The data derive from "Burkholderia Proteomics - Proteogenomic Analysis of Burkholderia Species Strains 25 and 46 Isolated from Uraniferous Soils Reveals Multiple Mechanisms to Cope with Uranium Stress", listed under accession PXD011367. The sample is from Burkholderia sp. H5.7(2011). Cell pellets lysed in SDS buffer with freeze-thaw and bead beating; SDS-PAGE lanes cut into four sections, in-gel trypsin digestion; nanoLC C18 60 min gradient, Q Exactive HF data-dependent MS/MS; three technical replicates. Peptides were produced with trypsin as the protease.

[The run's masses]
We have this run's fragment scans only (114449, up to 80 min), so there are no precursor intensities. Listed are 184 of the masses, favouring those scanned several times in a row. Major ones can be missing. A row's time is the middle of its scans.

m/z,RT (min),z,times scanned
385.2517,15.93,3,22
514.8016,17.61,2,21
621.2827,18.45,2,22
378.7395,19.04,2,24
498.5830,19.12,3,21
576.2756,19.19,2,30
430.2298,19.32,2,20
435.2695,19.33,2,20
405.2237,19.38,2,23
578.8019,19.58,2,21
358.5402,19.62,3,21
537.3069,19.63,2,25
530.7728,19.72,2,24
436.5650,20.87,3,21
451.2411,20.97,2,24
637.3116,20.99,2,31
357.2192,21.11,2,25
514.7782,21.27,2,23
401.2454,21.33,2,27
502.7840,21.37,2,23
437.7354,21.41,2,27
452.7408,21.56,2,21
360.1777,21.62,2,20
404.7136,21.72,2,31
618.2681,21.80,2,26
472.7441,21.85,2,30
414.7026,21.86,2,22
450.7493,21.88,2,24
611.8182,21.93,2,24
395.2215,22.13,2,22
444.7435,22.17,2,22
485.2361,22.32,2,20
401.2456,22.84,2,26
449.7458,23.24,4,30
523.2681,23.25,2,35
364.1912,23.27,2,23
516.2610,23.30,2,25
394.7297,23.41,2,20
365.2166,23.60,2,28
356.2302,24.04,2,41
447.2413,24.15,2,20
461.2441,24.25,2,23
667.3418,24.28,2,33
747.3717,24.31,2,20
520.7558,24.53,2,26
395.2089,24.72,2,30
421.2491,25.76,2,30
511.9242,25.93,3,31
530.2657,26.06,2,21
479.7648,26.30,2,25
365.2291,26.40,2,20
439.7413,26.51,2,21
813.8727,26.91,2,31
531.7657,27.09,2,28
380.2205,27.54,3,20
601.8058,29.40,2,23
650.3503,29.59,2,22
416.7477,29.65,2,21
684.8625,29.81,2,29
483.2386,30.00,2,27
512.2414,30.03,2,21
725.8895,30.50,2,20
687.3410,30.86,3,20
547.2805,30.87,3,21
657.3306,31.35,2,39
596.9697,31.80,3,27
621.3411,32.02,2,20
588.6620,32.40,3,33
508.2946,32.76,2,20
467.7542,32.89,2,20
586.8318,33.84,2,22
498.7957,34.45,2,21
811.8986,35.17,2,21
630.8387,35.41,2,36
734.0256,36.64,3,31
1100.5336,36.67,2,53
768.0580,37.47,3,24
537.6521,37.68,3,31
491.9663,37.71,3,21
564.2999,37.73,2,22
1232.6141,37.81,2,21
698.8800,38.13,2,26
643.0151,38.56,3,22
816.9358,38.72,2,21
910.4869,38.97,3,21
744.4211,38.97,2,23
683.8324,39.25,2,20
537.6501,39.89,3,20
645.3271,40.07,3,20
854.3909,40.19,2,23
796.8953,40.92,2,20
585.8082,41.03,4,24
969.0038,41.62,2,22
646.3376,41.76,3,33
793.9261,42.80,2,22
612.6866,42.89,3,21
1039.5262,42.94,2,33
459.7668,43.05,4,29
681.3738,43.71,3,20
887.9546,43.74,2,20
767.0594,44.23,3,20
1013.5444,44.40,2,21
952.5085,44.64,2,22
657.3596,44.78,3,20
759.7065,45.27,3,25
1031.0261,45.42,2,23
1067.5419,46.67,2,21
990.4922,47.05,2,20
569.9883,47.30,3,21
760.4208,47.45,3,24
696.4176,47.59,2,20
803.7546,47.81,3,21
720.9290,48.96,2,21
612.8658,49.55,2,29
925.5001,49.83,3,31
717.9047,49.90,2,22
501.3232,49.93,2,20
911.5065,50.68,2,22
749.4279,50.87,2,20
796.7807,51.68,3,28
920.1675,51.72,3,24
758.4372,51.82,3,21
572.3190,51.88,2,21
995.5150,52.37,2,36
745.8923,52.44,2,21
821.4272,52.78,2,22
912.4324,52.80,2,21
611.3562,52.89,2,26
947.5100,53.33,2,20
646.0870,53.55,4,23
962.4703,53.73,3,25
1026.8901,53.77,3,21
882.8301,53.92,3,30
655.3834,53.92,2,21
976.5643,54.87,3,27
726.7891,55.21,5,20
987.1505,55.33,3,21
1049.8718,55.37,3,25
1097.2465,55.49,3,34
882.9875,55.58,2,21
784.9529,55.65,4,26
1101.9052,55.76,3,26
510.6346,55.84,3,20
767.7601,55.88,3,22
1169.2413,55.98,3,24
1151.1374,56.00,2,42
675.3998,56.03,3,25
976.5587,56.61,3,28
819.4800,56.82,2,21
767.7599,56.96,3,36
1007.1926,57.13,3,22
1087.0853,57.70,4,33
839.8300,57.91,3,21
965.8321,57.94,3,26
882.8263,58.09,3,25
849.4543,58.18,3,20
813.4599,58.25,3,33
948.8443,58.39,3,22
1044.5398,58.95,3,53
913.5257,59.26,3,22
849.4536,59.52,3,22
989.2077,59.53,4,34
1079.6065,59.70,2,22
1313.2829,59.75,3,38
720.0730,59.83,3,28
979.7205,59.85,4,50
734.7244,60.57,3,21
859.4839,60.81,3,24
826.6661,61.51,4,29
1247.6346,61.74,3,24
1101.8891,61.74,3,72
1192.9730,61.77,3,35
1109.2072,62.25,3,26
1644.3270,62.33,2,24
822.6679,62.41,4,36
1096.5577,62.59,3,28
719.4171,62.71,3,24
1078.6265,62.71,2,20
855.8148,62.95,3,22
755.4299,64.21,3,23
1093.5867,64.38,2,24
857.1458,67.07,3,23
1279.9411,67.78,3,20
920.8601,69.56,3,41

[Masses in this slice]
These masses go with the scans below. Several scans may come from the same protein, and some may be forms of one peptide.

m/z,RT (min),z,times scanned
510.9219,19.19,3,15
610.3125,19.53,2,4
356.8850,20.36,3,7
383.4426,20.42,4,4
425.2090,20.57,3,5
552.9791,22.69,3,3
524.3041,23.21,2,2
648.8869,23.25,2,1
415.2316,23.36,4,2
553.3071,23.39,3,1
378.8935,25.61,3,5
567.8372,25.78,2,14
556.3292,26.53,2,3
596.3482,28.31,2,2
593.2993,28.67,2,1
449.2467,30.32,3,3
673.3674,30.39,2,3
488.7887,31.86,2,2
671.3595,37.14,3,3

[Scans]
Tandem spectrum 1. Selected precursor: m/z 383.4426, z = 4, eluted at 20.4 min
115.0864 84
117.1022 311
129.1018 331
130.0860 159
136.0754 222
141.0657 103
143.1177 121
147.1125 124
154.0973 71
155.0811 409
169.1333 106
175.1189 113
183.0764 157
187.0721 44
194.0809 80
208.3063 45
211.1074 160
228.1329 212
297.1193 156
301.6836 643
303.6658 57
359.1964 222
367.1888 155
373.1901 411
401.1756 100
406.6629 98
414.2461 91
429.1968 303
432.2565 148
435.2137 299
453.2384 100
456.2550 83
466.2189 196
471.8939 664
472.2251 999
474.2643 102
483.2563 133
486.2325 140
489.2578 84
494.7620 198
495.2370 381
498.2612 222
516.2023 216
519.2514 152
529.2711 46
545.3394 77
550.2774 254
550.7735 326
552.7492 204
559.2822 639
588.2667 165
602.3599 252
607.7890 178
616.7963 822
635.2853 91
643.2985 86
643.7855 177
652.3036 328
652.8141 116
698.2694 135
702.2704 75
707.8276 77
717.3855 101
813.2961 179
Peptide: VQADERDDGLREK - 99%
Source protein: Small ribosomal subunit protein uS5 (rpsE, A0AB74D489, Burkholderia ubonensis)
What each peak is: 129.1018 -> y1-H2O | 130.0860 -> y1-NH3 | 147.1125 -> y1 | 187.0721 -> int(AD) | 211.1074 -> b2-NH3 | 228.1329 -> b2 | 301.6836 -> y5^2+ | 359.1964 -> y6^2+ | 373.1901 -> y9^3+ | 401.1756 -> int(DER) | 414.2461 -> y3-H2O | 432.2565 -> y3 | 435.2137 -> y11^3+ | 456.2550 -> int(GLRE) | 494.7620 -> y8^2+ | 516.2023 -> int(DERD) | 545.3394 -> y4 | 550.2774 -> y9-H2O^2+ | 550.7735 -> y9-NH3^2+ | 559.2822 -> y9^2+ | 602.3599 -> y5 | 607.7890 -> y10-H2O^2+ | 616.7963 -> y10^2+ | 707.8276 -> y12-NH3^2+ | 717.3855 -> y6

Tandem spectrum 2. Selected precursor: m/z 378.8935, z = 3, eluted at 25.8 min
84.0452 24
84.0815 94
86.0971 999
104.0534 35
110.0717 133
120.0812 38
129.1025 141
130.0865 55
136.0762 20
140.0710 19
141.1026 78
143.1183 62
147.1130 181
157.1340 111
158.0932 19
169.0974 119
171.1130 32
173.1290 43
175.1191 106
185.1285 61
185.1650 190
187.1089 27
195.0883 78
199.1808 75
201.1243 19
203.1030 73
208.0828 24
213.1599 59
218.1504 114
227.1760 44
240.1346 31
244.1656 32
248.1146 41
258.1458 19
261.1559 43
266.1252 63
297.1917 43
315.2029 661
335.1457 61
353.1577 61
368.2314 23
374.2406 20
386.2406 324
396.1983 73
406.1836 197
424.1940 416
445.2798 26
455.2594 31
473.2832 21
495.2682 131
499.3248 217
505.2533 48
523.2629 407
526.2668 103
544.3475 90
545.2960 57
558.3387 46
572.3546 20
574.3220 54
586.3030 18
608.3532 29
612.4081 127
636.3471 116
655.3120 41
Peptide: HGASAVLLAPAK - 99%
Source protein: Small ribosomal subunit protein uS5 (rpsE, A0AB74D489, Burkholderia ubonensis)
What each peak is: 84.0815 -> K-NH3 immonium | 86.0971 -> L/I immonium | 110.0717 -> H immonium | 129.1025 -> y1-H2O | 130.0865 -> y1-NH3 | 141.1026 -> int(AP-CO) | 143.1183 -> int(AV-CO) | 147.1130 -> y1 | 157.1340 -> int(LA-CO) | 169.0974 -> int(AP) | 171.1130 -> int(AV) | 185.1285 -> int(LA) | 185.1650 -> int(VL-CO) | 195.0883 -> b2 | 199.1808 -> int(LL-CO) | 201.1243 -> y2-NH3 | 213.1599 -> int(VL) | 218.1504 -> y2 | 227.1760 -> int(LL) | 240.1346 -> int(APA) | 248.1146 -> b3-H2O | 258.1458 -> int(SAV) | 266.1252 -> b3 | 297.1917 -> y3-H2O | 315.2029 -> y3 | 335.1457 -> b4-H2O | 353.1577 -> b4 | 368.2314 -> y4-H2O | 386.2406 -> y4 | 396.1983 -> a5 | 406.1836 -> b5-H2O | 424.1940 -> b5 | 495.2682 -> a6 | 499.3248 -> y5 | 505.2533 -> b6-H2O | 523.2629 -> b6 | 608.3532 -> a7 | 612.4081 -> y6 | 636.3471 -> b7

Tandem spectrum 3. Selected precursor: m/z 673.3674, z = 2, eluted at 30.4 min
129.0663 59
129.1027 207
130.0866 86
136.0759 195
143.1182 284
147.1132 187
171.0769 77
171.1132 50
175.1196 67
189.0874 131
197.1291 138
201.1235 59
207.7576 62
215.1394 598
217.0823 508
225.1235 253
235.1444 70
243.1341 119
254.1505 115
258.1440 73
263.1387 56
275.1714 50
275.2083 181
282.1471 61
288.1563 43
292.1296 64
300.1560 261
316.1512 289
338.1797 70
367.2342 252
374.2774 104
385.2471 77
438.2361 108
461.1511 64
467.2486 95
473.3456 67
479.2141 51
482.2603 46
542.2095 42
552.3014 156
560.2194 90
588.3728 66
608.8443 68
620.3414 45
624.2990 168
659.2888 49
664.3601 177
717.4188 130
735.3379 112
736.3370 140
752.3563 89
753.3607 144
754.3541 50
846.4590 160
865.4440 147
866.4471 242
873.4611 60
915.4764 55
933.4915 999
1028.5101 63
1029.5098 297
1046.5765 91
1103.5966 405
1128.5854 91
Peptide: ELGISEDEVVKK - 98%
Source protein: 3-hydroxybutyrate dehydrogenase (WM16_28660, A0A119V0Z6, Burkholderia ubonensis)
What each peak is: 129.1027 -> y1-H2O | 130.0866 -> y1-NH3 | 143.1182 -> int(LG-CO) | 147.1132 -> y1 | 171.1132 -> int(LG) | 201.1235 -> int(IS) | 215.1394 -> a2 | 225.1235 -> b2-H2O | 243.1341 -> b2 | 258.1440 -> int(GIS) | 275.2083 -> y2 | 282.1471 -> b3-H2O | 300.1560 -> b3 | 374.2774 -> y3 | 461.1511 -> int(SEDE) | 467.2486 -> y8^2+ | 473.3456 -> y4 | 482.2603 -> b5-H2O | 552.3014 -> y10^2+ | 608.8443 -> y11^2+ | 664.3601 -> parent-H2O^2+ | 717.4188 -> y6 | 846.4590 -> y7 | 915.4764 -> y8-H2O | 933.4915 -> y8 | 1046.5765 -> y9 | 1103.5966 -> y10
Looks chimeric with: TDVYLQGEYQK/2 at m/z 672.33, with 217.0823 -> b2 | 275.1714 -> y2 | 316.1512 -> b3 | 438.2361 -> y3 | 479.2141 -> b4 | 624.2990 -> y5 | 752.3563 -> y6 | 865.4440 -> y7 | 1028.5101 -> y8

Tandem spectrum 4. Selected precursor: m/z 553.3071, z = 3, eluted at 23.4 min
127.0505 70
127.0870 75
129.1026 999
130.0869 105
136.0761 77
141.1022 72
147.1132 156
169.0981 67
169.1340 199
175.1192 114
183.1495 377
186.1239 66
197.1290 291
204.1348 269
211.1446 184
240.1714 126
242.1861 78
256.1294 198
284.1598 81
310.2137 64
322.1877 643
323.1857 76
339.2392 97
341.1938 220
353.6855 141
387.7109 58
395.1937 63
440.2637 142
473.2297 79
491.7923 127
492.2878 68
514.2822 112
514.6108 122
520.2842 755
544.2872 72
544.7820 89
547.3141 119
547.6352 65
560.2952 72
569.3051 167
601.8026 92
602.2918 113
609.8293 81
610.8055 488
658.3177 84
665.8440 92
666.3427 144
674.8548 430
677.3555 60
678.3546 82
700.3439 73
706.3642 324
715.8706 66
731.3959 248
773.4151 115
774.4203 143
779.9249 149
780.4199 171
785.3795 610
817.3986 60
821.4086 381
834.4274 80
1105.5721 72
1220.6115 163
Peptide: VPLKN[Deamidated]GTLQHEVHGK - 98%
Source protein: Small ribosomal subunit protein uS5 (rpsE, A0AB74D489, Burkholderia ubonensis)
What each peak is: 129.1026 -> y1-H2O | 130.0869 -> y1-NH3 | 147.1132 -> y1 | 169.1340 -> a2 | 186.1239 -> y2-H2O | 197.1290 -> b2 | 204.1348 -> y2 | 211.1446 -> b4-NH3^2+ | 242.1861 -> int(LK) | 310.2137 -> b3 | 323.1857 -> y3-H2O | 339.2392 -> int(PLK) | 341.1938 -> y3 | 353.6855 -> y6^2+ | 440.2637 -> y4 | 520.2842 -> y14^3+ | 544.2872 -> y10-H2O^2+ | 544.7820 -> y10-NH3^2+ | 547.6352 -> parent-NH3^3+ | 569.3051 -> y5 | 601.8026 -> y11-H2O^2+ | 602.2918 -> y11-NH3^2+ | 609.8293 -> b11^2+ | 610.8055 -> y11^2+ | 665.8440 -> y12-H2O^2+ | 666.3427 -> y12-NH3^2+ | 674.8548 -> y12^2+ | 706.3642 -> y6 | 731.3959 -> y13^2+ | 779.9249 -> y14^2+ | 780.4199 -> y14^2+ 13C | 817.3986 -> y7-NH3 | 834.4274 -> y7 | 1105.5721 -> y10 | 1220.6115 -> y11

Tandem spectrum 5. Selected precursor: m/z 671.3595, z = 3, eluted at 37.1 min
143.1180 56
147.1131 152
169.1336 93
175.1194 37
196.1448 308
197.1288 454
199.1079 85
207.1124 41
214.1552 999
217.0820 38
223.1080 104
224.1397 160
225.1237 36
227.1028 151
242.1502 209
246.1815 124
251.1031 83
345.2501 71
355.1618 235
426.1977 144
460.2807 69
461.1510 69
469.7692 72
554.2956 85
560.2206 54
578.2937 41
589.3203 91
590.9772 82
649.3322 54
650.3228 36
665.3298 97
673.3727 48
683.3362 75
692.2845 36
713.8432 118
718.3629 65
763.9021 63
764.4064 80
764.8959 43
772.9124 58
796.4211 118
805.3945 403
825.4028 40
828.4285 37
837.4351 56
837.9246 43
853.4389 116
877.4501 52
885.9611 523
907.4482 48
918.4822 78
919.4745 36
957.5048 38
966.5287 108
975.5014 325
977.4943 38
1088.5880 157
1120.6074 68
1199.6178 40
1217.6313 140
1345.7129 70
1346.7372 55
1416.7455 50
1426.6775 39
Peptide: QIPEQAKELGISEDEVVK - 99%
Source protein: 3-hydroxybutyrate dehydrogenase (WM16_28660, A0A119V0Z6, Burkholderia ubonensis)
What each peak is: 147.1131 -> y1 | 199.1079 -> int(PE-CO) | 214.1552 -> a2 | 217.0820 -> int(SE) | 224.1397 -> b2-H2O | 225.1237 -> b2-NH3 | 227.1028 -> int(PE) | 242.1502 -> b2 | 246.1815 -> y2 | 345.2501 -> y3 | 355.1618 -> int(PEQ) | 426.1977 -> int(PEQA) | 461.1510 -> int(SEDE) | 554.2956 -> int(PEQAK) | 578.2937 -> b5-H2O | 589.3203 -> y5 | 590.9772 -> y16^3+ | 649.3322 -> b6-H2O | 683.3362 -> int(PEQAKE) | 718.3629 -> y6 | 763.9021 -> y14-H2O^2+ | 764.4064 -> y14-NH3^2+ | 772.9124 -> y14^2+ | 805.3945 -> y7 | 825.4028 -> b15-H2O^2+ | 828.4285 -> y15-H2O^2+ | 837.4351 -> y15^2+ | 877.4501 -> y16-NH3^2+ | 885.9611 -> y16^2+ | 907.4482 -> b8-NH3 | 918.4822 -> y8 | 975.5014 -> y9 | 1088.5880 -> y10 | 1199.6178 -> y11-H2O | 1217.6313 -> y11 | 1345.7129 -> y12

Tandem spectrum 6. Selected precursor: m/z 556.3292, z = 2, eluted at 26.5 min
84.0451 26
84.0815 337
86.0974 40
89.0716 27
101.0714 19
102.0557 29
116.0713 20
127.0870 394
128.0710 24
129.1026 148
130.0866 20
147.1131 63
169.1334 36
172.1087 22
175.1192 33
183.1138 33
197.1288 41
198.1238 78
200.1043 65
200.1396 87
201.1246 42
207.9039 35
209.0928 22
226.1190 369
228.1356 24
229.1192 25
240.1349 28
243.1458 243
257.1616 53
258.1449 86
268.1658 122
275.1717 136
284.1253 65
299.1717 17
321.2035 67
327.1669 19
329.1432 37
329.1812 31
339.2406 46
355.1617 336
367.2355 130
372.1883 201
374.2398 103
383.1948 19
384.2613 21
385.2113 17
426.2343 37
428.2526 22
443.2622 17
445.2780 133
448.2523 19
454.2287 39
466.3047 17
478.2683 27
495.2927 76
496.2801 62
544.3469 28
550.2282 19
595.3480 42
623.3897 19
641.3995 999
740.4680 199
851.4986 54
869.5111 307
Peptide: AK[Carbamyl]EVPVAVQK - 90%
Source protein: Small ribosomal subunit protein uS5 (rpsE, A0AB74D489, Burkholderia ubonensis)
What each peak is: 84.0451 -> E-H2O immonium | 84.0815 -> K-NH3 immonium | 101.0714 -> Q immonium | 102.0557 -> E immonium | 129.1026 -> y1-H2O | 130.0866 -> y1-NH3 | 147.1131 -> y1 | 169.1334 -> int(VP-CO) | 197.1288 -> int(VP) | 200.1396 -> int(VQ-CO) | 201.1246 -> int(EV-CO) | 226.1190 -> b2-NH3 | 228.1356 -> int(VQ) | 229.1192 -> int(EV) | 243.1458 -> b2 | 257.1616 -> y2-H2O | 258.1449 -> y2-NH3 | 268.1658 -> int(PVA) | 275.1717 -> y2 | 299.1717 -> int(AVQ) | 321.2035 -> y6^2+ | 355.1617 -> b3-NH3 | 367.2355 -> int(VPVA) | 372.1883 -> b3 | 374.2398 -> y3 | 428.2526 -> y4-NH3 | 445.2780 -> y4 | 454.2287 -> b4-NH3 | 495.2927 -> int(PVAVQ) | 544.3469 -> y5 | 641.3995 -> y6 | 740.4680 -> y7 | 851.4986 -> y8-H2O | 869.5111 -> y8

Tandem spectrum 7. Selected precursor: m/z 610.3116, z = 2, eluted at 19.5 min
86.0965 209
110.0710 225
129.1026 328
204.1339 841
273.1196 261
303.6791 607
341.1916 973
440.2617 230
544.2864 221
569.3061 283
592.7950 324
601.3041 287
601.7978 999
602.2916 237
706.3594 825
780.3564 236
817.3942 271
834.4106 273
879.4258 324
Relative to scan 4, this peptide measures about 438.29 Da lighter. Shared peaks include that scan's y2, y3, y4, y5, y6 and y7.
Peptide: NGTLQHEVHGK - 99%
Source protein: Small ribosomal subunit protein uS5 (rpsE, A0AB74D489, Burkholderia ubonensis)
What each peak is: 86.0965 -> L/I immonium | 110.0710 -> H immonium | 129.1026 -> y1-H2O | 204.1339 -> y2 | 273.1196 -> b3 | 341.1916 -> y3 | 440.2617 -> y4 | 544.2864 -> y10-H2O^2+ | 569.3061 -> y5 | 601.3041 -> parent-H2O^2+ | 601.7978 -> parent-NH3^2+ | 706.3594 -> y6 | 780.3564 -> b7 | 817.3942 -> y7-NH3 | 834.4106 -> y7 | 879.4258 -> b8

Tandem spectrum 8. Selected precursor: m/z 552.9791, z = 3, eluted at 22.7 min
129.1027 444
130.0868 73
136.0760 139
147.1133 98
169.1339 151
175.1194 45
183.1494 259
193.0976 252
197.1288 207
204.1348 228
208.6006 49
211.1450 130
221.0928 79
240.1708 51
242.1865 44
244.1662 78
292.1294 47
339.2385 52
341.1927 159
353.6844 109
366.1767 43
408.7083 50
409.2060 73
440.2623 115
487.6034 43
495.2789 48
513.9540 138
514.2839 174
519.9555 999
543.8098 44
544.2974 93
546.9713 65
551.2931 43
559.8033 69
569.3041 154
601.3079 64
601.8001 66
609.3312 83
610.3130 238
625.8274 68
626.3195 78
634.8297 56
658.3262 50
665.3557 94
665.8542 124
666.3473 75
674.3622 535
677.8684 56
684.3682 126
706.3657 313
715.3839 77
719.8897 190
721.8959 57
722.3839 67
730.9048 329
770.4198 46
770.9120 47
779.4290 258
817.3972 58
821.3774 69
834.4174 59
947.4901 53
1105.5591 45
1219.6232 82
Against scan 4, the neutral mass is about 0.98 Da lighter. Recurring here: scan 4's y2, y3, y4, y5, y6, y6^2+, y7 and y10. Shifted by that mass, divided by the ion's charge: scan 4's b11^2+ to 609.3312, y11 to 1219.6232, y11^2+ to 610.3130, y12^2+ to 674.3622, y13^2+ to 730.9048.
Peptide: VPLKNGTLQHEVHGK - 99%
Source protein: Small ribosomal subunit protein uS5 (rpsE, A0AB74D489, Burkholderia ubonensis)
What each peak is: 129.1027 -> y1-H2O | 130.0868 -> y1-NH3 | 147.1133 -> y1 | 169.1339 -> a2 | 197.1288 -> b2 | 204.1348 -> y2 | 211.1450 -> b4-NH3^2+ | 242.1865 -> int(LK) | 339.2385 -> int(PLK) | 341.1927 -> y3 | 353.6844 -> y6^2+ | 366.1767 -> int(HEV) | 408.7083 -> y7-H2O^2+ | 409.2060 -> y7-NH3^2+ | 440.2623 -> y4 | 487.6034 -> y13^3+ | 519.9555 -> y14^3+ | 546.9713 -> parent-H2O^3+ | 551.2931 -> y5-H2O | 569.3041 -> y5 | 601.3079 -> y11-H2O^2+ | 601.8001 -> y11-NH3^2+ | 609.3312 -> b11^2+ | 610.3130 -> y11^2+ | 665.3557 -> y12-H2O^2+ | 665.8542 -> y12-NH3^2+ | 674.3622 -> y12^2+ | 706.3657 -> y6 | 721.8959 -> y13-H2O^2+ | 722.3839 -> y13-NH3^2+ | 730.9048 -> y13^2+ | 770.4198 -> y14-H2O^2+ | 770.9120 -> y14-NH3^2+ | 779.4290 -> y14^2+ | 817.3972 -> y7-NH3 | 834.4174 -> y7 | 1105.5591 -> y10 | 1219.6232 -> y11

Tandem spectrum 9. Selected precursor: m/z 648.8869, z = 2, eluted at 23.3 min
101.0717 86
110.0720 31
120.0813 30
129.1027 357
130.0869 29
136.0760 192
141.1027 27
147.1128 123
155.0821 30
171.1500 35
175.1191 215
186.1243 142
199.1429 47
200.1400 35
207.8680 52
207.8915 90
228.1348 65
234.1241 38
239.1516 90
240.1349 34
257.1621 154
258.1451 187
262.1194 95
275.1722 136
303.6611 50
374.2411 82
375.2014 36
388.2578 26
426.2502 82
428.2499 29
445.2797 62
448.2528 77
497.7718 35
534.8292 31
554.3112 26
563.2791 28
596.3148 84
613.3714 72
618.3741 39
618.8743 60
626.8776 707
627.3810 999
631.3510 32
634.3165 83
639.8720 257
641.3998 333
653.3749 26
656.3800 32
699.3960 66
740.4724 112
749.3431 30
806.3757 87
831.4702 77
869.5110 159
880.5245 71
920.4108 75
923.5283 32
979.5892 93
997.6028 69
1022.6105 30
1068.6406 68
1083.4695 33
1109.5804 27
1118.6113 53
Peptide: [Carbamyl]-GKAKEVPVAVQK - 45% or GKAK[Carbamyl]EVPVAVQK - 25% or GK[Carbamyl]AKEVPVAVQK - 20%
These differ only in where the modification sits.
Source protein: Small ribosomal subunit protein uS5 (rpsE, A0AB74D489, Burkholderia ubonensis)
What each peak is under the best match: 101.0717 -> Q immonium | 129.1027 -> y1-H2O | 130.0869 -> y1-NH3 | 147.1128 -> y1 | 257.1621 -> y2-H2O | 258.1451 -> y2-NH3 | 275.1722 -> y2 | 374.2411 -> y3 | 426.2502 -> y8-H2O^2+ | 428.2499 -> y4-NH3 | 445.2797 -> y4 | 534.8292 -> y10^2+ | 639.8720 -> parent-H2O^2+ | 641.3998 -> y6 | 656.3800 -> b6 | 740.4724 -> y7 | 869.5110 -> y8 | 923.5283 -> b9 | 979.5892 -> y9-H2O | 997.6028 -> y9 | 1022.6105 -> b10 | 1068.6406 -> y10

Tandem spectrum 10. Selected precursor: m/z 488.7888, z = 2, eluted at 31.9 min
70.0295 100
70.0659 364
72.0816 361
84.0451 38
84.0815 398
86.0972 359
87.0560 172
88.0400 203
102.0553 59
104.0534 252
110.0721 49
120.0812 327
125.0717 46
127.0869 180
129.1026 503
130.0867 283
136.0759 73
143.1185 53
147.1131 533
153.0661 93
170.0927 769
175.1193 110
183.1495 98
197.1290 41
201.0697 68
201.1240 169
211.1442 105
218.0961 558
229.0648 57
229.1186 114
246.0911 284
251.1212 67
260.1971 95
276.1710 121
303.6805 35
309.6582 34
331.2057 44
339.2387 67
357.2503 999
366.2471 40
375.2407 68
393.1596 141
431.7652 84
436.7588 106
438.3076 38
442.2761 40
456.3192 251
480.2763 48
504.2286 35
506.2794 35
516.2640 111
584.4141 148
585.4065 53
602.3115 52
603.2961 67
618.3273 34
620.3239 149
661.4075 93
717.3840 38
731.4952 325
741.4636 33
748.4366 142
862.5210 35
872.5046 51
Peptide: NMFKVPLK - 99%
Source protein: Small ribosomal subunit protein uS5 (rpsE, A0AB74D489, Burkholderia ubonensis)
What each peak is: 70.0659 -> P immonium | 72.0816 -> V immonium | 84.0815 -> K-NH3 immonium | 86.0972 -> L/I immonium | 87.0560 -> a1 | 104.0534 -> M immonium | 120.0812 -> F immonium | 129.1026 -> y1-H2O | 130.0867 -> y1-NH3 | 147.1131 -> y1 | 183.1495 -> int(PL-CO) | 197.1290 -> int(VP) | 211.1442 -> int(PL) | 218.0961 -> a2 | 229.0648 -> b2-NH3 | 246.0911 -> b2 | 260.1971 -> y2 | 276.1710 -> int(FK) | 339.2387 -> y3-H2O | 357.2503 -> y3 | 366.2471 -> y6^2+ | 375.2407 -> int(FKV) | 393.1596 -> b3 | 431.7652 -> y7^2+ | 438.3076 -> y4-H2O | 456.3192 -> y4 | 480.2763 -> parent-NH3^2+ | 504.2286 -> b4-NH3 | 506.2794 -> int(MFKV) | 584.4141 -> y5 | 602.3115 -> b5-H2O | 603.2961 -> b5-NH3 | 620.3239 -> b5 | 862.5210 -> y7

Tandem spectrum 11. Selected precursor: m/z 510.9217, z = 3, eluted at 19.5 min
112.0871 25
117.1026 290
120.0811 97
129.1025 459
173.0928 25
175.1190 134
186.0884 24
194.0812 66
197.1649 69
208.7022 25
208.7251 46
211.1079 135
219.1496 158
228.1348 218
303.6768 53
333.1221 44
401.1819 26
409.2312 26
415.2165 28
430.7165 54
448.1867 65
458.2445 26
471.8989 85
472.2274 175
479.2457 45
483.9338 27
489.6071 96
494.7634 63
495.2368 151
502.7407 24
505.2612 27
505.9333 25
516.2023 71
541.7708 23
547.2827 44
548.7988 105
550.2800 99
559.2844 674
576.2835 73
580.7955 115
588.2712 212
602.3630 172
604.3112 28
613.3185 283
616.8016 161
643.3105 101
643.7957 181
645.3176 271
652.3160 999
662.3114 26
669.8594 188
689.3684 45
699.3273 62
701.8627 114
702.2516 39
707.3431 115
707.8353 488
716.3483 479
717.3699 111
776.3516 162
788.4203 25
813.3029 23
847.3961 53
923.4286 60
Same neutral mass as scan 1, in a different charge state. Recurring here: that scan's b2, y5, y8^2+, y9^2+ and y10^2+.
Peptide: VQADERDDGLREK - 99%
Source protein: Small ribosomal subunit protein uS5 (rpsE, A0AB74D489, Burkholderia ubonensis)
What each peak is: 112.0871 -> R-NH3 immonium | 129.1025 -> y1-H2O | 211.1079 -> b2-NH3 | 228.1348 -> b2 | 401.1819 -> int(DER) | 494.7634 -> y8^2+ | 516.2023 -> int(DERD) | 550.2800 -> y9-H2O^2+ | 559.2844 -> y9^2+ | 602.3630 -> y5 | 616.8016 -> y10^2+ | 643.3105 -> y11-H2O^2+ | 652.3160 -> y11^2+ | 707.3431 -> y12-H2O^2+ | 707.8353 -> y12-NH3^2+ | 716.3483 -> y12^2+

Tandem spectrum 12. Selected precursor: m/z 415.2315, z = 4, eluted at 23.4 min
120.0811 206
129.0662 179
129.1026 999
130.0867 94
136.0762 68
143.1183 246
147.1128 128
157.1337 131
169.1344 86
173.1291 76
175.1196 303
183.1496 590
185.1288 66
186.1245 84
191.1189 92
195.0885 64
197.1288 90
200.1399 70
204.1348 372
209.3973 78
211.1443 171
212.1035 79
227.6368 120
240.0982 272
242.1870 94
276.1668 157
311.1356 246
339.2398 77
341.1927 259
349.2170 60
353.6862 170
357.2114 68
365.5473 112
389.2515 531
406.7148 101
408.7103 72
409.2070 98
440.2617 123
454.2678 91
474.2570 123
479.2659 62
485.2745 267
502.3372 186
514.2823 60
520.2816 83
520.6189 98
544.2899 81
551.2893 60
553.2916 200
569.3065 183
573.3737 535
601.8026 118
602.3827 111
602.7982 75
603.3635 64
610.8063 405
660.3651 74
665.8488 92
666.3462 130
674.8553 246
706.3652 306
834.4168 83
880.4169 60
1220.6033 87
The same neutral mass as scan 4, at another charge and at about the same time. Recurring here: that scan's y5, y6, y6^2+, y7, y11, y11^2+, y12^2+ and y14^3+.
Peptide: VPLKN[Deamidated]GTLQHEVHGK - 99%
Source protein: Small ribosomal subunit protein uS5 (rpsE, A0AB74D489, Burkholderia ubonensis)
What each peak is: 129.1026 -> y1-H2O | 130.0867 -> y1-NH3 | 147.1128 -> y1 | 169.1344 -> a2 | 186.1245 -> y2-H2O | 197.1288 -> b2 | 204.1348 -> y2 | 211.1443 -> b4-NH3^2+ | 339.2398 -> int(PLK) | 341.1927 -> y3 | 353.6862 -> y6^2+ | 357.2114 -> int(LKN[Deamidated]) | 408.7103 -> y7-H2O^2+ | 409.2070 -> y7-NH3^2+ | 440.2617 -> y4 | 454.2678 -> int(PLKN[Deamidated]) | 474.2570 -> y8^2+ | 520.2816 -> y14^3+ | 520.6189 -> y14^3+ 13C | 544.2899 -> y10-H2O^2+ | 551.2893 -> y5-H2O | 553.2916 -> y10^2+ | 569.3065 -> y5 | 601.8026 -> y11-H2O^2+ | 610.8063 -> y11^2+ | 665.8488 -> y12-H2O^2+ | 666.3462 -> y12-NH3^2+ | 674.8553 -> y12^2+ | 706.3652 -> y6 | 834.4168 -> y7 | 1220.6033 -> y11

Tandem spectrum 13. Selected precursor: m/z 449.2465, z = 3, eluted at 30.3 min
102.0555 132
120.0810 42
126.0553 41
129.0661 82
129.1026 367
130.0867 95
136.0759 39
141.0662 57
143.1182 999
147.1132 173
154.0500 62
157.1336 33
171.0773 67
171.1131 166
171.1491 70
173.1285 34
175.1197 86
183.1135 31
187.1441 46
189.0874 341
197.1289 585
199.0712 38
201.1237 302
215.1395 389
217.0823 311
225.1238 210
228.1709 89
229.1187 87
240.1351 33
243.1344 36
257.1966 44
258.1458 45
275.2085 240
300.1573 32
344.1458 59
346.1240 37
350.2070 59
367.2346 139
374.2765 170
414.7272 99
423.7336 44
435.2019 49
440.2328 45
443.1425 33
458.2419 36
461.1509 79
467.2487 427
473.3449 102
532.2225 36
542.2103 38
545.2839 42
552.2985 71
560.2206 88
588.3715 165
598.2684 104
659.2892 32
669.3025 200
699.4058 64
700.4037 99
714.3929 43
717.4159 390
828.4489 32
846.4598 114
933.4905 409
The same neutral mass as scan 3, in a different charge state and at about the same time. The peaks in common include that scan's y2, y3, y4, y6, y7, y8, y8^2+ and y10^2+.
Peptide: ELGISEDEVVKK - 95%
Source protein: 3-hydroxybutyrate dehydrogenase (WM16_28660, A0A119V0Z6, Burkholderia ubonensis)
What each peak is: 102.0555 -> a1 | 129.1026 -> y1-H2O | 130.0867 -> y1-NH3 | 147.1132 -> y1 | 215.1395 -> a2 | 225.1238 -> b2-H2O | 240.1351 -> int(GIS-H2O) | 243.1344 -> b2 | 257.1966 -> y2-H2O | 258.1458 -> int(GIS) | 275.2085 -> y2 | 300.1573 -> b3 | 344.1458 -> int(DEV) | 350.2070 -> y6-H2O^2+ | 374.2765 -> y3 | 414.7272 -> y7-H2O^2+ | 423.7336 -> y7^2+ | 458.2419 -> y8-H2O^2+ | 461.1509 -> int(SEDE) | 467.2487 -> y8^2+ | 473.3449 -> y4 | 552.2985 -> y10^2+ | 699.4058 -> y6-H2O | 717.4159 -> y6 | 828.4489 -> y7-H2O | 846.4598 -> y7 | 933.4905 -> y8

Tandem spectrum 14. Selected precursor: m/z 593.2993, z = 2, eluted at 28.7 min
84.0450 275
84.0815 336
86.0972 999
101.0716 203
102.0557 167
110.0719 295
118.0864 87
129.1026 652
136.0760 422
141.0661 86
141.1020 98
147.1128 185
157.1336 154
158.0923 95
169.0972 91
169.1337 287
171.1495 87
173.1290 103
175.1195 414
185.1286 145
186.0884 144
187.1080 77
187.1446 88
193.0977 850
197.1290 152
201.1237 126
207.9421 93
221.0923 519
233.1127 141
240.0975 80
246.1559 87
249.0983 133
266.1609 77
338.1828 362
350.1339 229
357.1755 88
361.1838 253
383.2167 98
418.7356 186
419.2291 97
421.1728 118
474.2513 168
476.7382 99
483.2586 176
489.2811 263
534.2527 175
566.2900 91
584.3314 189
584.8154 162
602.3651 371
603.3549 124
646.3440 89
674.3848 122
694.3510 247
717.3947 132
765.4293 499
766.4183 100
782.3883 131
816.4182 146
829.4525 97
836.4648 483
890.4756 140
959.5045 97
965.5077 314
Peptide: GYEAYLKGER - 99%
Source protein: 7-cyano-7-deazaguanine synthase (queC, A0A2S8J579, Burkholderia cepacia)
What each peak is: 84.0450 -> E-H2O immonium | 84.0815 -> K-NH3 immonium | 86.0972 -> L/I immonium | 102.0557 -> E immonium | 136.0760 -> Y immonium | 158.0923 -> y1-NH3 | 175.1195 -> y1 | 193.0977 -> a2 | 221.0923 -> b2 | 350.1339 -> b3 | 361.1838 -> y3 | 383.2167 -> y6^2+ | 418.7356 -> y7^2+ | 421.1728 -> b4 | 474.2513 -> y8-H2O^2+ | 483.2586 -> y8^2+ | 489.2811 -> y4 | 602.3651 -> y5 | 765.4293 -> y6 | 836.4648 -> y7 | 965.5077 -> y8

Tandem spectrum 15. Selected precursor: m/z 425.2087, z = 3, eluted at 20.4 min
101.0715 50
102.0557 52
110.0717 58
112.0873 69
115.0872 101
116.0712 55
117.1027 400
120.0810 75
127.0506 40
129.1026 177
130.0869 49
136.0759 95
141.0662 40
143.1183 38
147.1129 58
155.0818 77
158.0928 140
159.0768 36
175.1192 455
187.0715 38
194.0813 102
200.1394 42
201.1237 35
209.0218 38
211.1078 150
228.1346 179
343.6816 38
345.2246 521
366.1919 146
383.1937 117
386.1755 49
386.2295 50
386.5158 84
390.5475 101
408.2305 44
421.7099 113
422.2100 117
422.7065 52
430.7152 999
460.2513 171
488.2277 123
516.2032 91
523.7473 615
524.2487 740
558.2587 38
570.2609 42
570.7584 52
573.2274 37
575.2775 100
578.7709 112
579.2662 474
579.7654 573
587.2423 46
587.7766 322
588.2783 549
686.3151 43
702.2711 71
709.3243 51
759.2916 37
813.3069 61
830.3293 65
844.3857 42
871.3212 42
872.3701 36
Against scan 1, the neutral mass is about 257.14 Da lighter. Recurring here: that scan's b2. Shifted by that mass, divided by the ion's charge: scan 1's y3 to 175.1192 (y1 here), y5 to 345.2246 (y3 here), y6 to 460.2513 (y4 here), y8^2+ to 366.1919 (y6^2+ here), y9^2+ to 430.7152 (y7^2+ here).
Peptide: VQADERDDGLR - 99%
Source protein: Small ribosomal subunit protein uS5 (rpsE, A0AB74D489, Burkholderia ubonensis)
What each peak is: 101.0715 -> Q immonium | 102.0557 -> E immonium | 112.0873 -> R-NH3 immonium | 158.0928 -> y1-NH3 | 159.0768 -> int(AD-CO) | 175.1192 -> y1 | 187.0715 -> int(AD) | 200.1394 -> a2 | 211.1078 -> b2-NH3 | 228.1346 -> b2 | 345.2246 -> y3 | 366.1919 -> y6^2+ | 421.7099 -> y7-H2O^2+ | 422.2100 -> y7-H2O^2+ 13C | 430.7152 -> y7^2+ | 460.2513 -> y4 | 488.2277 -> y8^2+ | 516.2032 -> int(DERD) | 523.7473 -> y9^2+ | 524.2487 -> y9^2+ 13C | 575.2775 -> y5 | 578.7709 -> y10-H2O^2+ | 579.2662 -> y10-NH3^2+ | 579.7654 -> y10-NH3^2+ 13C | 587.7766 -> y10^2+

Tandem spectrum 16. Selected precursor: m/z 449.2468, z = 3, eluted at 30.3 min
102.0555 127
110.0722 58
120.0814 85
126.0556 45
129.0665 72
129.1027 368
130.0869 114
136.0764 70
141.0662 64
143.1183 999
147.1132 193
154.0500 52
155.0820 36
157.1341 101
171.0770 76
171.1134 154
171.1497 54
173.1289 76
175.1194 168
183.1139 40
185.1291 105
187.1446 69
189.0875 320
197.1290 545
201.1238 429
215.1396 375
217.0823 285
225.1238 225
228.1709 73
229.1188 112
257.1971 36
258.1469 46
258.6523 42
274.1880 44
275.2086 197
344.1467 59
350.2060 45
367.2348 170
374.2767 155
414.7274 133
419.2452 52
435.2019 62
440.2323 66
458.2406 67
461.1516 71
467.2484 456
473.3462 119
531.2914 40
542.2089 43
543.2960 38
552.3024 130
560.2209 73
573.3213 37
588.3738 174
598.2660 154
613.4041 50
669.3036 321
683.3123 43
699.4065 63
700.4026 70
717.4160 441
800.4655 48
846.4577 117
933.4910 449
Same precursor as scan 13 and at about the same time. Recurring here: scan 13's y2, y3, y4, y6, y7, y8, y8^2+ and y10^2+.
Peptide: ELGISEDEVVKK - 95%
Source protein: 3-hydroxybutyrate dehydrogenase (WM16_28660, A0A119V0Z6, Burkholderia ubonensis)
What each peak is: 102.0555 -> a1 | 129.1027 -> y1-H2O | 130.0869 -> y1-NH3 | 147.1132 -> y1 | 215.1396 -> a2 | 225.1238 -> b2-H2O | 257.1971 -> y2-H2O | 258.1469 -> int(GIS) | 275.2086 -> y2 | 344.1467 -> int(DEV) | 350.2060 -> y6-H2O^2+ | 374.2767 -> y3 | 414.7274 -> y7-H2O^2+ | 458.2406 -> y8-H2O^2+ | 461.1516 -> int(SEDE) | 467.2484 -> y8^2+ | 473.3462 -> y4 | 543.2960 -> y10-H2O^2+ | 552.3024 -> y10^2+ | 699.4065 -> y6-H2O | 717.4160 -> y6 | 846.4577 -> y7 | 933.4910 -> y8

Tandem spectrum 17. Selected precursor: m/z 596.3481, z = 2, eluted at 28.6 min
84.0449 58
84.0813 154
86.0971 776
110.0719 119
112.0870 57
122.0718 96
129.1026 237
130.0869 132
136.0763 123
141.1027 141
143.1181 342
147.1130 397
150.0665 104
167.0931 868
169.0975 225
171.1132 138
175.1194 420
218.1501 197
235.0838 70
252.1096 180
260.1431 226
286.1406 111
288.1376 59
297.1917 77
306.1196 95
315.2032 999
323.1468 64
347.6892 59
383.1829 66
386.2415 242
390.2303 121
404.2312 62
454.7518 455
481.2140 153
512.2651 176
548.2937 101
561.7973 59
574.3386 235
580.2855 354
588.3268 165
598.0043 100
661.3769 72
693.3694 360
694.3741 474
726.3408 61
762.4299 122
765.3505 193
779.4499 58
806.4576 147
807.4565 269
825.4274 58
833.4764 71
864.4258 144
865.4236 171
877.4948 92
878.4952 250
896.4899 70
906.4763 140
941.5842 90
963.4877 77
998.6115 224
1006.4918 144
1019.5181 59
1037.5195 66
Peptide: H[Carbamidomethyl]GASAVLLAPAK - 50% or [Carbamidomethyl]-HGASAVLLAPAK - 25%
These differ only in where the modification sits.
Source protein: Small ribosomal subunit protein uS5 (rpsE, A0AB74D489, Burkholderia ubonensis), if the peptide is right
What each peak is under the best match: 84.0813 -> K-NH3 immonium | 86.0971 -> L/I immonium | 110.0719 -> H immonium | 129.1026 -> y1-H2O | 130.0869 -> y1-NH3 | 141.1027 -> int(AP-CO) | 143.1181 -> int(AV-CO) | 147.1130 -> y1 | 167.0931 -> a1 | 169.0975 -> int(AP) | 171.1132 -> int(AV) | 218.1501 -> y2 | 252.1096 -> b2 | 297.1917 -> y3-H2O | 315.2032 -> y3 | 323.1468 -> b3 | 386.2415 -> y4 | 481.2140 -> b5 | 580.2855 -> b6 | 693.3694 -> b7 | 806.4576 -> b8 | 877.4948 -> b9

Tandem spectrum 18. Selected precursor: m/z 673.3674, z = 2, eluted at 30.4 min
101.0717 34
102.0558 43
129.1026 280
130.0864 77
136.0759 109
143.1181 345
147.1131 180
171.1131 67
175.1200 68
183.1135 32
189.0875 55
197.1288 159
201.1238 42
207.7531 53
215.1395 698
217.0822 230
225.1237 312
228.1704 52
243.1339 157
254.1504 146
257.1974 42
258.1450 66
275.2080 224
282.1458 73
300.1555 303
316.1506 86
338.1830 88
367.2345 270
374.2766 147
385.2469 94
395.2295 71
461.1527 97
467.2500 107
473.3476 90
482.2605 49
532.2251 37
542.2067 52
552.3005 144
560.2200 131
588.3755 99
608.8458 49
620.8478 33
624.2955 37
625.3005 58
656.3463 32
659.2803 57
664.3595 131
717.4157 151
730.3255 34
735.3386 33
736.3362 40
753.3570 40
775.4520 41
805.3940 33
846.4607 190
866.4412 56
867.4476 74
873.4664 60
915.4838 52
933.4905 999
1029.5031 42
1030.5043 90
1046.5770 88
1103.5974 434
The same precursor as scan 3 and at about the same time. The peaks in common include scan 3's y6, y7, y8, y8^2+, y9, y10, y10^2+ and y11^2+.
Peptide: ELGISEDEVVKK - 98%
Source protein: 3-hydroxybutyrate dehydrogenase (WM16_28660, A0A119V0Z6, Burkholderia ubonensis)
What each peak is: 102.0558 -> a1 | 129.1026 -> y1-H2O | 130.0864 -> y1-NH3 | 143.1181 -> int(LG-CO) | 147.1131 -> y1 | 171.1131 -> int(LG) | 183.1135 -> int(IS-H2O) | 189.0875 -> int(SE-CO) | 201.1238 -> int(IS) | 215.1395 -> a2 | 217.0822 -> int(SE) | 225.1237 -> b2-H2O | 228.1704 -> int(VK) | 243.1339 -> b2 | 257.1974 -> y2-H2O | 258.1450 -> int(GIS) | 275.2080 -> y2 | 282.1458 -> b3-H2O | 300.1555 -> b3 | 374.2766 -> y3 | 395.2295 -> b4-H2O | 461.1527 -> int(SEDE) | 467.2500 -> y8^2+ | 473.3476 -> y4 | 482.2605 -> b5-H2O | 552.3005 -> y10^2+ | 608.8458 -> y11^2+ | 664.3595 -> parent-H2O^2+ | 717.4157 -> y6 | 846.4607 -> y7 | 915.4838 -> y8-H2O | 933.4905 -> y8 | 1046.5770 -> y9 | 1103.5974 -> y10

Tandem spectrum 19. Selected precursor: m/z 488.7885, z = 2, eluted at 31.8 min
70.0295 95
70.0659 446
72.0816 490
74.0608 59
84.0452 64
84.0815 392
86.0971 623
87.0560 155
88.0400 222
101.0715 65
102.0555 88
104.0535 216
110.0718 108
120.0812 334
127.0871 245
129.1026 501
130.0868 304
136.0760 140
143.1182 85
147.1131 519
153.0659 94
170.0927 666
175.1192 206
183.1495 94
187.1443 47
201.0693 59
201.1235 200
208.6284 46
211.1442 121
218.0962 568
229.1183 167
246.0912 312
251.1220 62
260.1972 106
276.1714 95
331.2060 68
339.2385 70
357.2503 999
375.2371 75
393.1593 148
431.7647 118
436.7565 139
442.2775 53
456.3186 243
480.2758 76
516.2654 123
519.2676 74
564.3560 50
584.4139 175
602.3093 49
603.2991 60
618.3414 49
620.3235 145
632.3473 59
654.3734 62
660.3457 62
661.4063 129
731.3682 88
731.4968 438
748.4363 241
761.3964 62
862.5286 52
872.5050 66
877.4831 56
Same precursor as scan 10 and at about the same time. The peaks in common include that scan's b5, y1, y2, y3, y4, y5, y7 and y7^2+.
Peptide: NMFKVPLK - 99%
Source protein: Small ribosomal subunit protein uS5 (rpsE, A0AB74D489, Burkholderia ubonensis)
What each peak is: 70.0659 -> P immonium | 72.0816 -> V immonium | 84.0815 -> K-NH3 immonium | 86.0971 -> L/I immonium | 87.0560 -> a1 | 104.0535 -> M immonium | 120.0812 -> F immonium | 129.1026 -> y1-H2O | 130.0868 -> y1-NH3 | 147.1131 -> y1 | 183.1495 -> int(PL-CO) | 211.1442 -> int(PL) | 218.0962 -> a2 | 246.0912 -> b2 | 260.1972 -> y2 | 276.1714 -> int(FK) | 339.2385 -> y3-H2O | 357.2503 -> y3 | 375.2371 -> int(FKV) | 393.1593 -> b3 | 431.7647 -> y7^2+ | 456.3186 -> y4 | 480.2758 -> parent-NH3^2+ | 584.4139 -> y5 | 602.3093 -> b5-H2O | 603.2991 -> b5-NH3 | 620.3235 -> b5 | 862.5286 -> y7

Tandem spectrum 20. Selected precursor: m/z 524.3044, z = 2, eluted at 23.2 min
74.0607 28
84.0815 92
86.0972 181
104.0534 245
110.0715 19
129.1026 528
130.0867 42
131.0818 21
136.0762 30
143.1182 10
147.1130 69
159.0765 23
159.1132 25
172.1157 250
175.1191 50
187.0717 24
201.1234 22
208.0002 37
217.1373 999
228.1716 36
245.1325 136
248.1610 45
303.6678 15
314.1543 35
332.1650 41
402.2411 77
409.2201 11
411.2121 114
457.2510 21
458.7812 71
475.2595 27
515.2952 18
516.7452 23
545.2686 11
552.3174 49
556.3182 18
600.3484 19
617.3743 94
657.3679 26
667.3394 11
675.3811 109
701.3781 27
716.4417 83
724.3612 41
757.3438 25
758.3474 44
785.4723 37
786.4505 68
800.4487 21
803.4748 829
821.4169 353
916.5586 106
Peptide: MISVNRVTK - 99%
Source protein: Small ribosomal subunit protein uS5 (rpsE, A0AB74D489, Burkholderia ubonensis)
What each peak is: 74.0607 -> T immonium | 84.0815 -> K-NH3 immonium | 86.0972 -> L/I immonium | 104.0534 -> M immonium | 129.1026 -> y1-H2O | 130.0867 -> y1-NH3 | 147.1130 -> y1 | 201.1234 -> int(IS) | 217.1373 -> a2 | 245.1325 -> b2 | 248.1610 -> y2 | 314.1543 -> b3-H2O | 332.1650 -> b3 | 402.2411 -> y7^2+ | 457.2510 -> int(SVNR) | 458.7812 -> y8^2+ | 515.2952 -> parent-H2O^2+ | 600.3484 -> y5-NH3 | 617.3743 -> y5 | 701.3781 -> b6 | 716.4417 -> y6 | 786.4505 -> y7-NH3 | 800.4487 -> b7 | 803.4748 -> y7 | 916.5586 -> y8
Looks chimeric with: VKPGDTLYR/2 at m/z 524.79, with 175.1191 -> y1 | 228.1716 -> b2 | 552.3174 -> y4 | 667.3394 -> y5 | 724.3612 -> y6 | 821.4169 -> y7

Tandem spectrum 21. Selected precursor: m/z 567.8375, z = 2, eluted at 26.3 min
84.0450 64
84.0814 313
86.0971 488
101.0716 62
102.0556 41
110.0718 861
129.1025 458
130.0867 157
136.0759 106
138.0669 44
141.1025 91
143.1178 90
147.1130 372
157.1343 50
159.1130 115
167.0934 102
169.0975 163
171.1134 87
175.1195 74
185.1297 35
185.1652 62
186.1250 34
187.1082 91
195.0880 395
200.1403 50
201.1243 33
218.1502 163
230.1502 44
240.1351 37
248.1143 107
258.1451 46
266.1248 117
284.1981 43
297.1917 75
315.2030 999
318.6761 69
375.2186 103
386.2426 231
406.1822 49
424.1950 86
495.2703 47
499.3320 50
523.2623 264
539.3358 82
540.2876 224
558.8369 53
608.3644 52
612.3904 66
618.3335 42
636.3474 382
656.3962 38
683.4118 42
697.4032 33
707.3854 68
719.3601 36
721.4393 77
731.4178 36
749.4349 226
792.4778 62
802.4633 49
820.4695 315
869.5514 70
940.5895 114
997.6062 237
The same neutral mass as scan 2, at another charge and at about the same time. Recurring here: that scan's b3, b5, b6, b7, y1, y2, y3 and y4.
Peptide: HGASAVLLAPAK - 99%
Source protein: Small ribosomal subunit protein uS5 (rpsE, A0AB74D489, Burkholderia ubonensis)
What each peak is: 84.0814 -> K-NH3 immonium | 86.0971 -> L/I immonium | 110.0718 -> H immonium | 129.1025 -> y1-H2O | 130.0867 -> y1-NH3 | 141.1025 -> int(AP-CO) | 143.1178 -> int(AV-CO) | 147.1130 -> y1 | 157.1343 -> int(LA-CO) | 167.0934 -> a2 | 169.0975 -> int(AP) | 171.1134 -> int(AV) | 185.1297 -> int(LA) | 195.0880 -> b2 | 200.1403 -> y2-H2O | 201.1243 -> y2-NH3 | 218.1502 -> y2 | 240.1351 -> int(APA) | 248.1143 -> b3-H2O | 258.1451 -> int(SAV) | 266.1248 -> b3 | 284.1981 -> int(AVL) | 297.1917 -> y3-H2O | 315.2030 -> y3 | 318.6761 -> b7^2+ | 375.2186 -> b8^2+ | 386.2426 -> y4 | 406.1822 -> b5-H2O | 424.1950 -> b5 | 495.2703 -> a6 | 523.2623 -> b6 | 558.8369 -> parent-H2O^2+ | 618.3335 -> b7-H2O | 636.3474 -> b7 | 721.4393 -> a8 | 731.4178 -> b8-H2O | 749.4349 -> b8 | 792.4778 -> a9 | 802.4633 -> b9-H2O | 820.4695 -> b9 | 869.5514 -> y9 | 940.5895 -> y10 | 997.6062 -> y11

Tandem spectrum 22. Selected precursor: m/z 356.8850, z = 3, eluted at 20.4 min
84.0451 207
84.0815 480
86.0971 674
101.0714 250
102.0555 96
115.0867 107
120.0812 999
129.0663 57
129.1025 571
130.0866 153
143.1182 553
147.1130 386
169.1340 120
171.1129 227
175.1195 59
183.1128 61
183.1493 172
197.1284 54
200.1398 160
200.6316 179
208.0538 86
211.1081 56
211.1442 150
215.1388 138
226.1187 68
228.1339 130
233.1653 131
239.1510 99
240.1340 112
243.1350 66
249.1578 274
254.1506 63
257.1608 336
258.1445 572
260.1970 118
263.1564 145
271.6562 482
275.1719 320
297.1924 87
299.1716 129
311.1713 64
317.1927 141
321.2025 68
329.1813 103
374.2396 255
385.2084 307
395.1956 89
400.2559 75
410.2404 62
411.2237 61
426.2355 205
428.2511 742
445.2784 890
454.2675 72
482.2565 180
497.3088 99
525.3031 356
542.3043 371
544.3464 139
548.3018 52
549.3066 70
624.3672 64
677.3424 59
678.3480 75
Relative to scan 6, this peptide measures about 43.01 Da lighter. The peaks in common include that scan's y1, y2, y3, y4, y5 and y6^2+. Moved by the same mass: that scan's b2 to 200.1398, b3 to 329.1813.
Peptide: AKEVPVAVQK - 99%
Source protein: Small ribosomal subunit protein uS5 (rpsE, A0AB74D489, Burkholderia ubonensis)
What each peak is: 84.0451 -> E-H2O immonium | 84.0815 -> K-NH3 immonium | 101.0714 -> Q immonium | 102.0555 -> E immonium | 129.1025 -> y1-H2O | 130.0866 -> y1-NH3 | 147.1130 -> y1 | 183.1128 -> b2-NH3 | 200.1398 -> b2 | 254.1506 -> b5-H2O^2+ | 257.1608 -> y2-H2O | 258.1445 -> y2-NH3 | 263.1564 -> b5^2+ | 275.1719 -> y2 | 299.1716 -> int(AVQ) | 311.1713 -> b3-H2O | 321.2025 -> y6^2+ | 329.1813 -> b3 | 374.2396 -> y3 | 400.2559 -> a4 | 410.2404 -> b4-H2O | 411.2237 -> b4-NH3 | 428.2511 -> b4 | 445.2784 -> y4 | 454.2675 -> int(KEVP) | 497.3088 -> a5 | 525.3031 -> b5 | 544.3464 -> y5 | 624.3672 -> b6

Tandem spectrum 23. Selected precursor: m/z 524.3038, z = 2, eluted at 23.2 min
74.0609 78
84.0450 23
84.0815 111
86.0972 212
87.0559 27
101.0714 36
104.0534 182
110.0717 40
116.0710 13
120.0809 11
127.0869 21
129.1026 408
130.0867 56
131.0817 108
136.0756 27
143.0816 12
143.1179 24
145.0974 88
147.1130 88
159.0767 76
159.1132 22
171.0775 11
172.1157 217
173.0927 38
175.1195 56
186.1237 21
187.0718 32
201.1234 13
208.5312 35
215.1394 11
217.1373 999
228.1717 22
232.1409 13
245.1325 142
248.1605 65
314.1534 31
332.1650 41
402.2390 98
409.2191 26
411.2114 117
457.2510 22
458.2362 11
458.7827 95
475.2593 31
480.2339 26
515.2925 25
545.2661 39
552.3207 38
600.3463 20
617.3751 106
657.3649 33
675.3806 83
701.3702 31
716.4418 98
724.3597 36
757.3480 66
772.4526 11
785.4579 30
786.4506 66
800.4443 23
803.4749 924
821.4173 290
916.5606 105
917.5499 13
The same precursor as scan 20 and at about the same time. Recurring here: that scan's y1, y2, y5, y6, y7, y7^2+, y8 and y8^2+.
Peptide: MISVNRVTK - 99%
Source protein: Small ribosomal subunit protein uS5 (rpsE, A0AB74D489, Burkholderia ubonensis)
What each peak is: 74.0609 -> T immonium | 84.0815 -> K-NH3 immonium | 86.0972 -> L/I immonium | 87.0559 -> N immonium | 104.0534 -> M immonium | 129.1026 -> y1-H2O | 130.0867 -> y1-NH3 | 147.1130 -> y1 | 201.1234 -> int(IS) | 217.1373 -> a2 | 245.1325 -> b2 | 248.1605 -> y2 | 314.1534 -> b3-H2O | 332.1650 -> b3 | 402.2390 -> y7^2+ | 457.2510 -> int(SVNR) | 458.7827 -> y8^2+ | 515.2925 -> parent-H2O^2+ | 600.3463 -> y5-NH3 | 617.3751 -> y5 | 701.3702 -> b6 | 716.4418 -> y6 | 772.4526 -> a7 | 785.4579 -> y7-H2O | 786.4506 -> y7-NH3 | 800.4443 -> b7 | 803.4749 -> y7 | 916.5606 -> y8

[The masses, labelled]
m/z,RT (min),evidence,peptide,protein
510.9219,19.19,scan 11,VQADERDDGLREK,rpsE
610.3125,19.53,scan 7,NGTLQHEVHGK,rpsE
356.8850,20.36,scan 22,AKEVPVAVQK,rpsE
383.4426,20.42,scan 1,VQADERDDGLREK,rpsE
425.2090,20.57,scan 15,VQADERDDGLR,rpsE
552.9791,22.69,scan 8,VPLKNGTLQHEVHGK,rpsE
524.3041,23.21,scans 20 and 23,MISVNRVTK,rpsE
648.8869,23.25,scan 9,[Carbamyl]-GKAKEVPVAVQK (site uncertain),rpsE
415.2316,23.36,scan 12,VPLKN[Deamidated]GTLQHEVHGK,rpsE
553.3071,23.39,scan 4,VPLKN[Deamidated]GTLQHEVHGK,rpsE
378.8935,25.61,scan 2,HGASAVLLAPAK,rpsE
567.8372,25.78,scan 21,HGASAVLLAPAK,rpsE
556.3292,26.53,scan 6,AK[Carbamyl]EVPVAVQK,rpsE
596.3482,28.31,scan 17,H[Carbamidomethyl]GASAVLLAPAK (only a guess),"rpsE, if the peptide is right"
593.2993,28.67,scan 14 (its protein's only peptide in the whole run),GYEAYLKGER,queC (rests on one peptide)
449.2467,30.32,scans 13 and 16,ELGISEDEVVKK,3-hydroxybutyrate dehydrogenase (A0A119V0Z6)
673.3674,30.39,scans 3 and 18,ELGISEDEVVKK,3-hydroxybutyrate dehydrogenase (A0A119V0Z6)
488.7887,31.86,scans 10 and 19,NMFKVPLK,rpsE
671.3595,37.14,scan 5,QIPEQAKELGISEDEVVK,3-hydroxybutyrate dehydrogenase (A0A119V0Z6)

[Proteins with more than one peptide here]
- Scans 1, 2, 4, 6, 7, 8, 9, 10, 11, 12, 15, 19, 20, 21, 22 and 23: 9 peptides of Small ribosomal subunit protein uS5 (rpsE, A0AB74D489, Burkholderia ubonensis). These scans cover residues 8-29, 57-68 and 76-106 of its 172 residues. Scan 17 may belong here too.
- Scans 3, 5, 13, 16 and 18: 2 peptides of 3-hydroxybutyrate dehydrogenase (WM16_28660, A0A119V0Z6, Burkholderia ubonensis). These scans cover residues 197-215 of its 261 residues.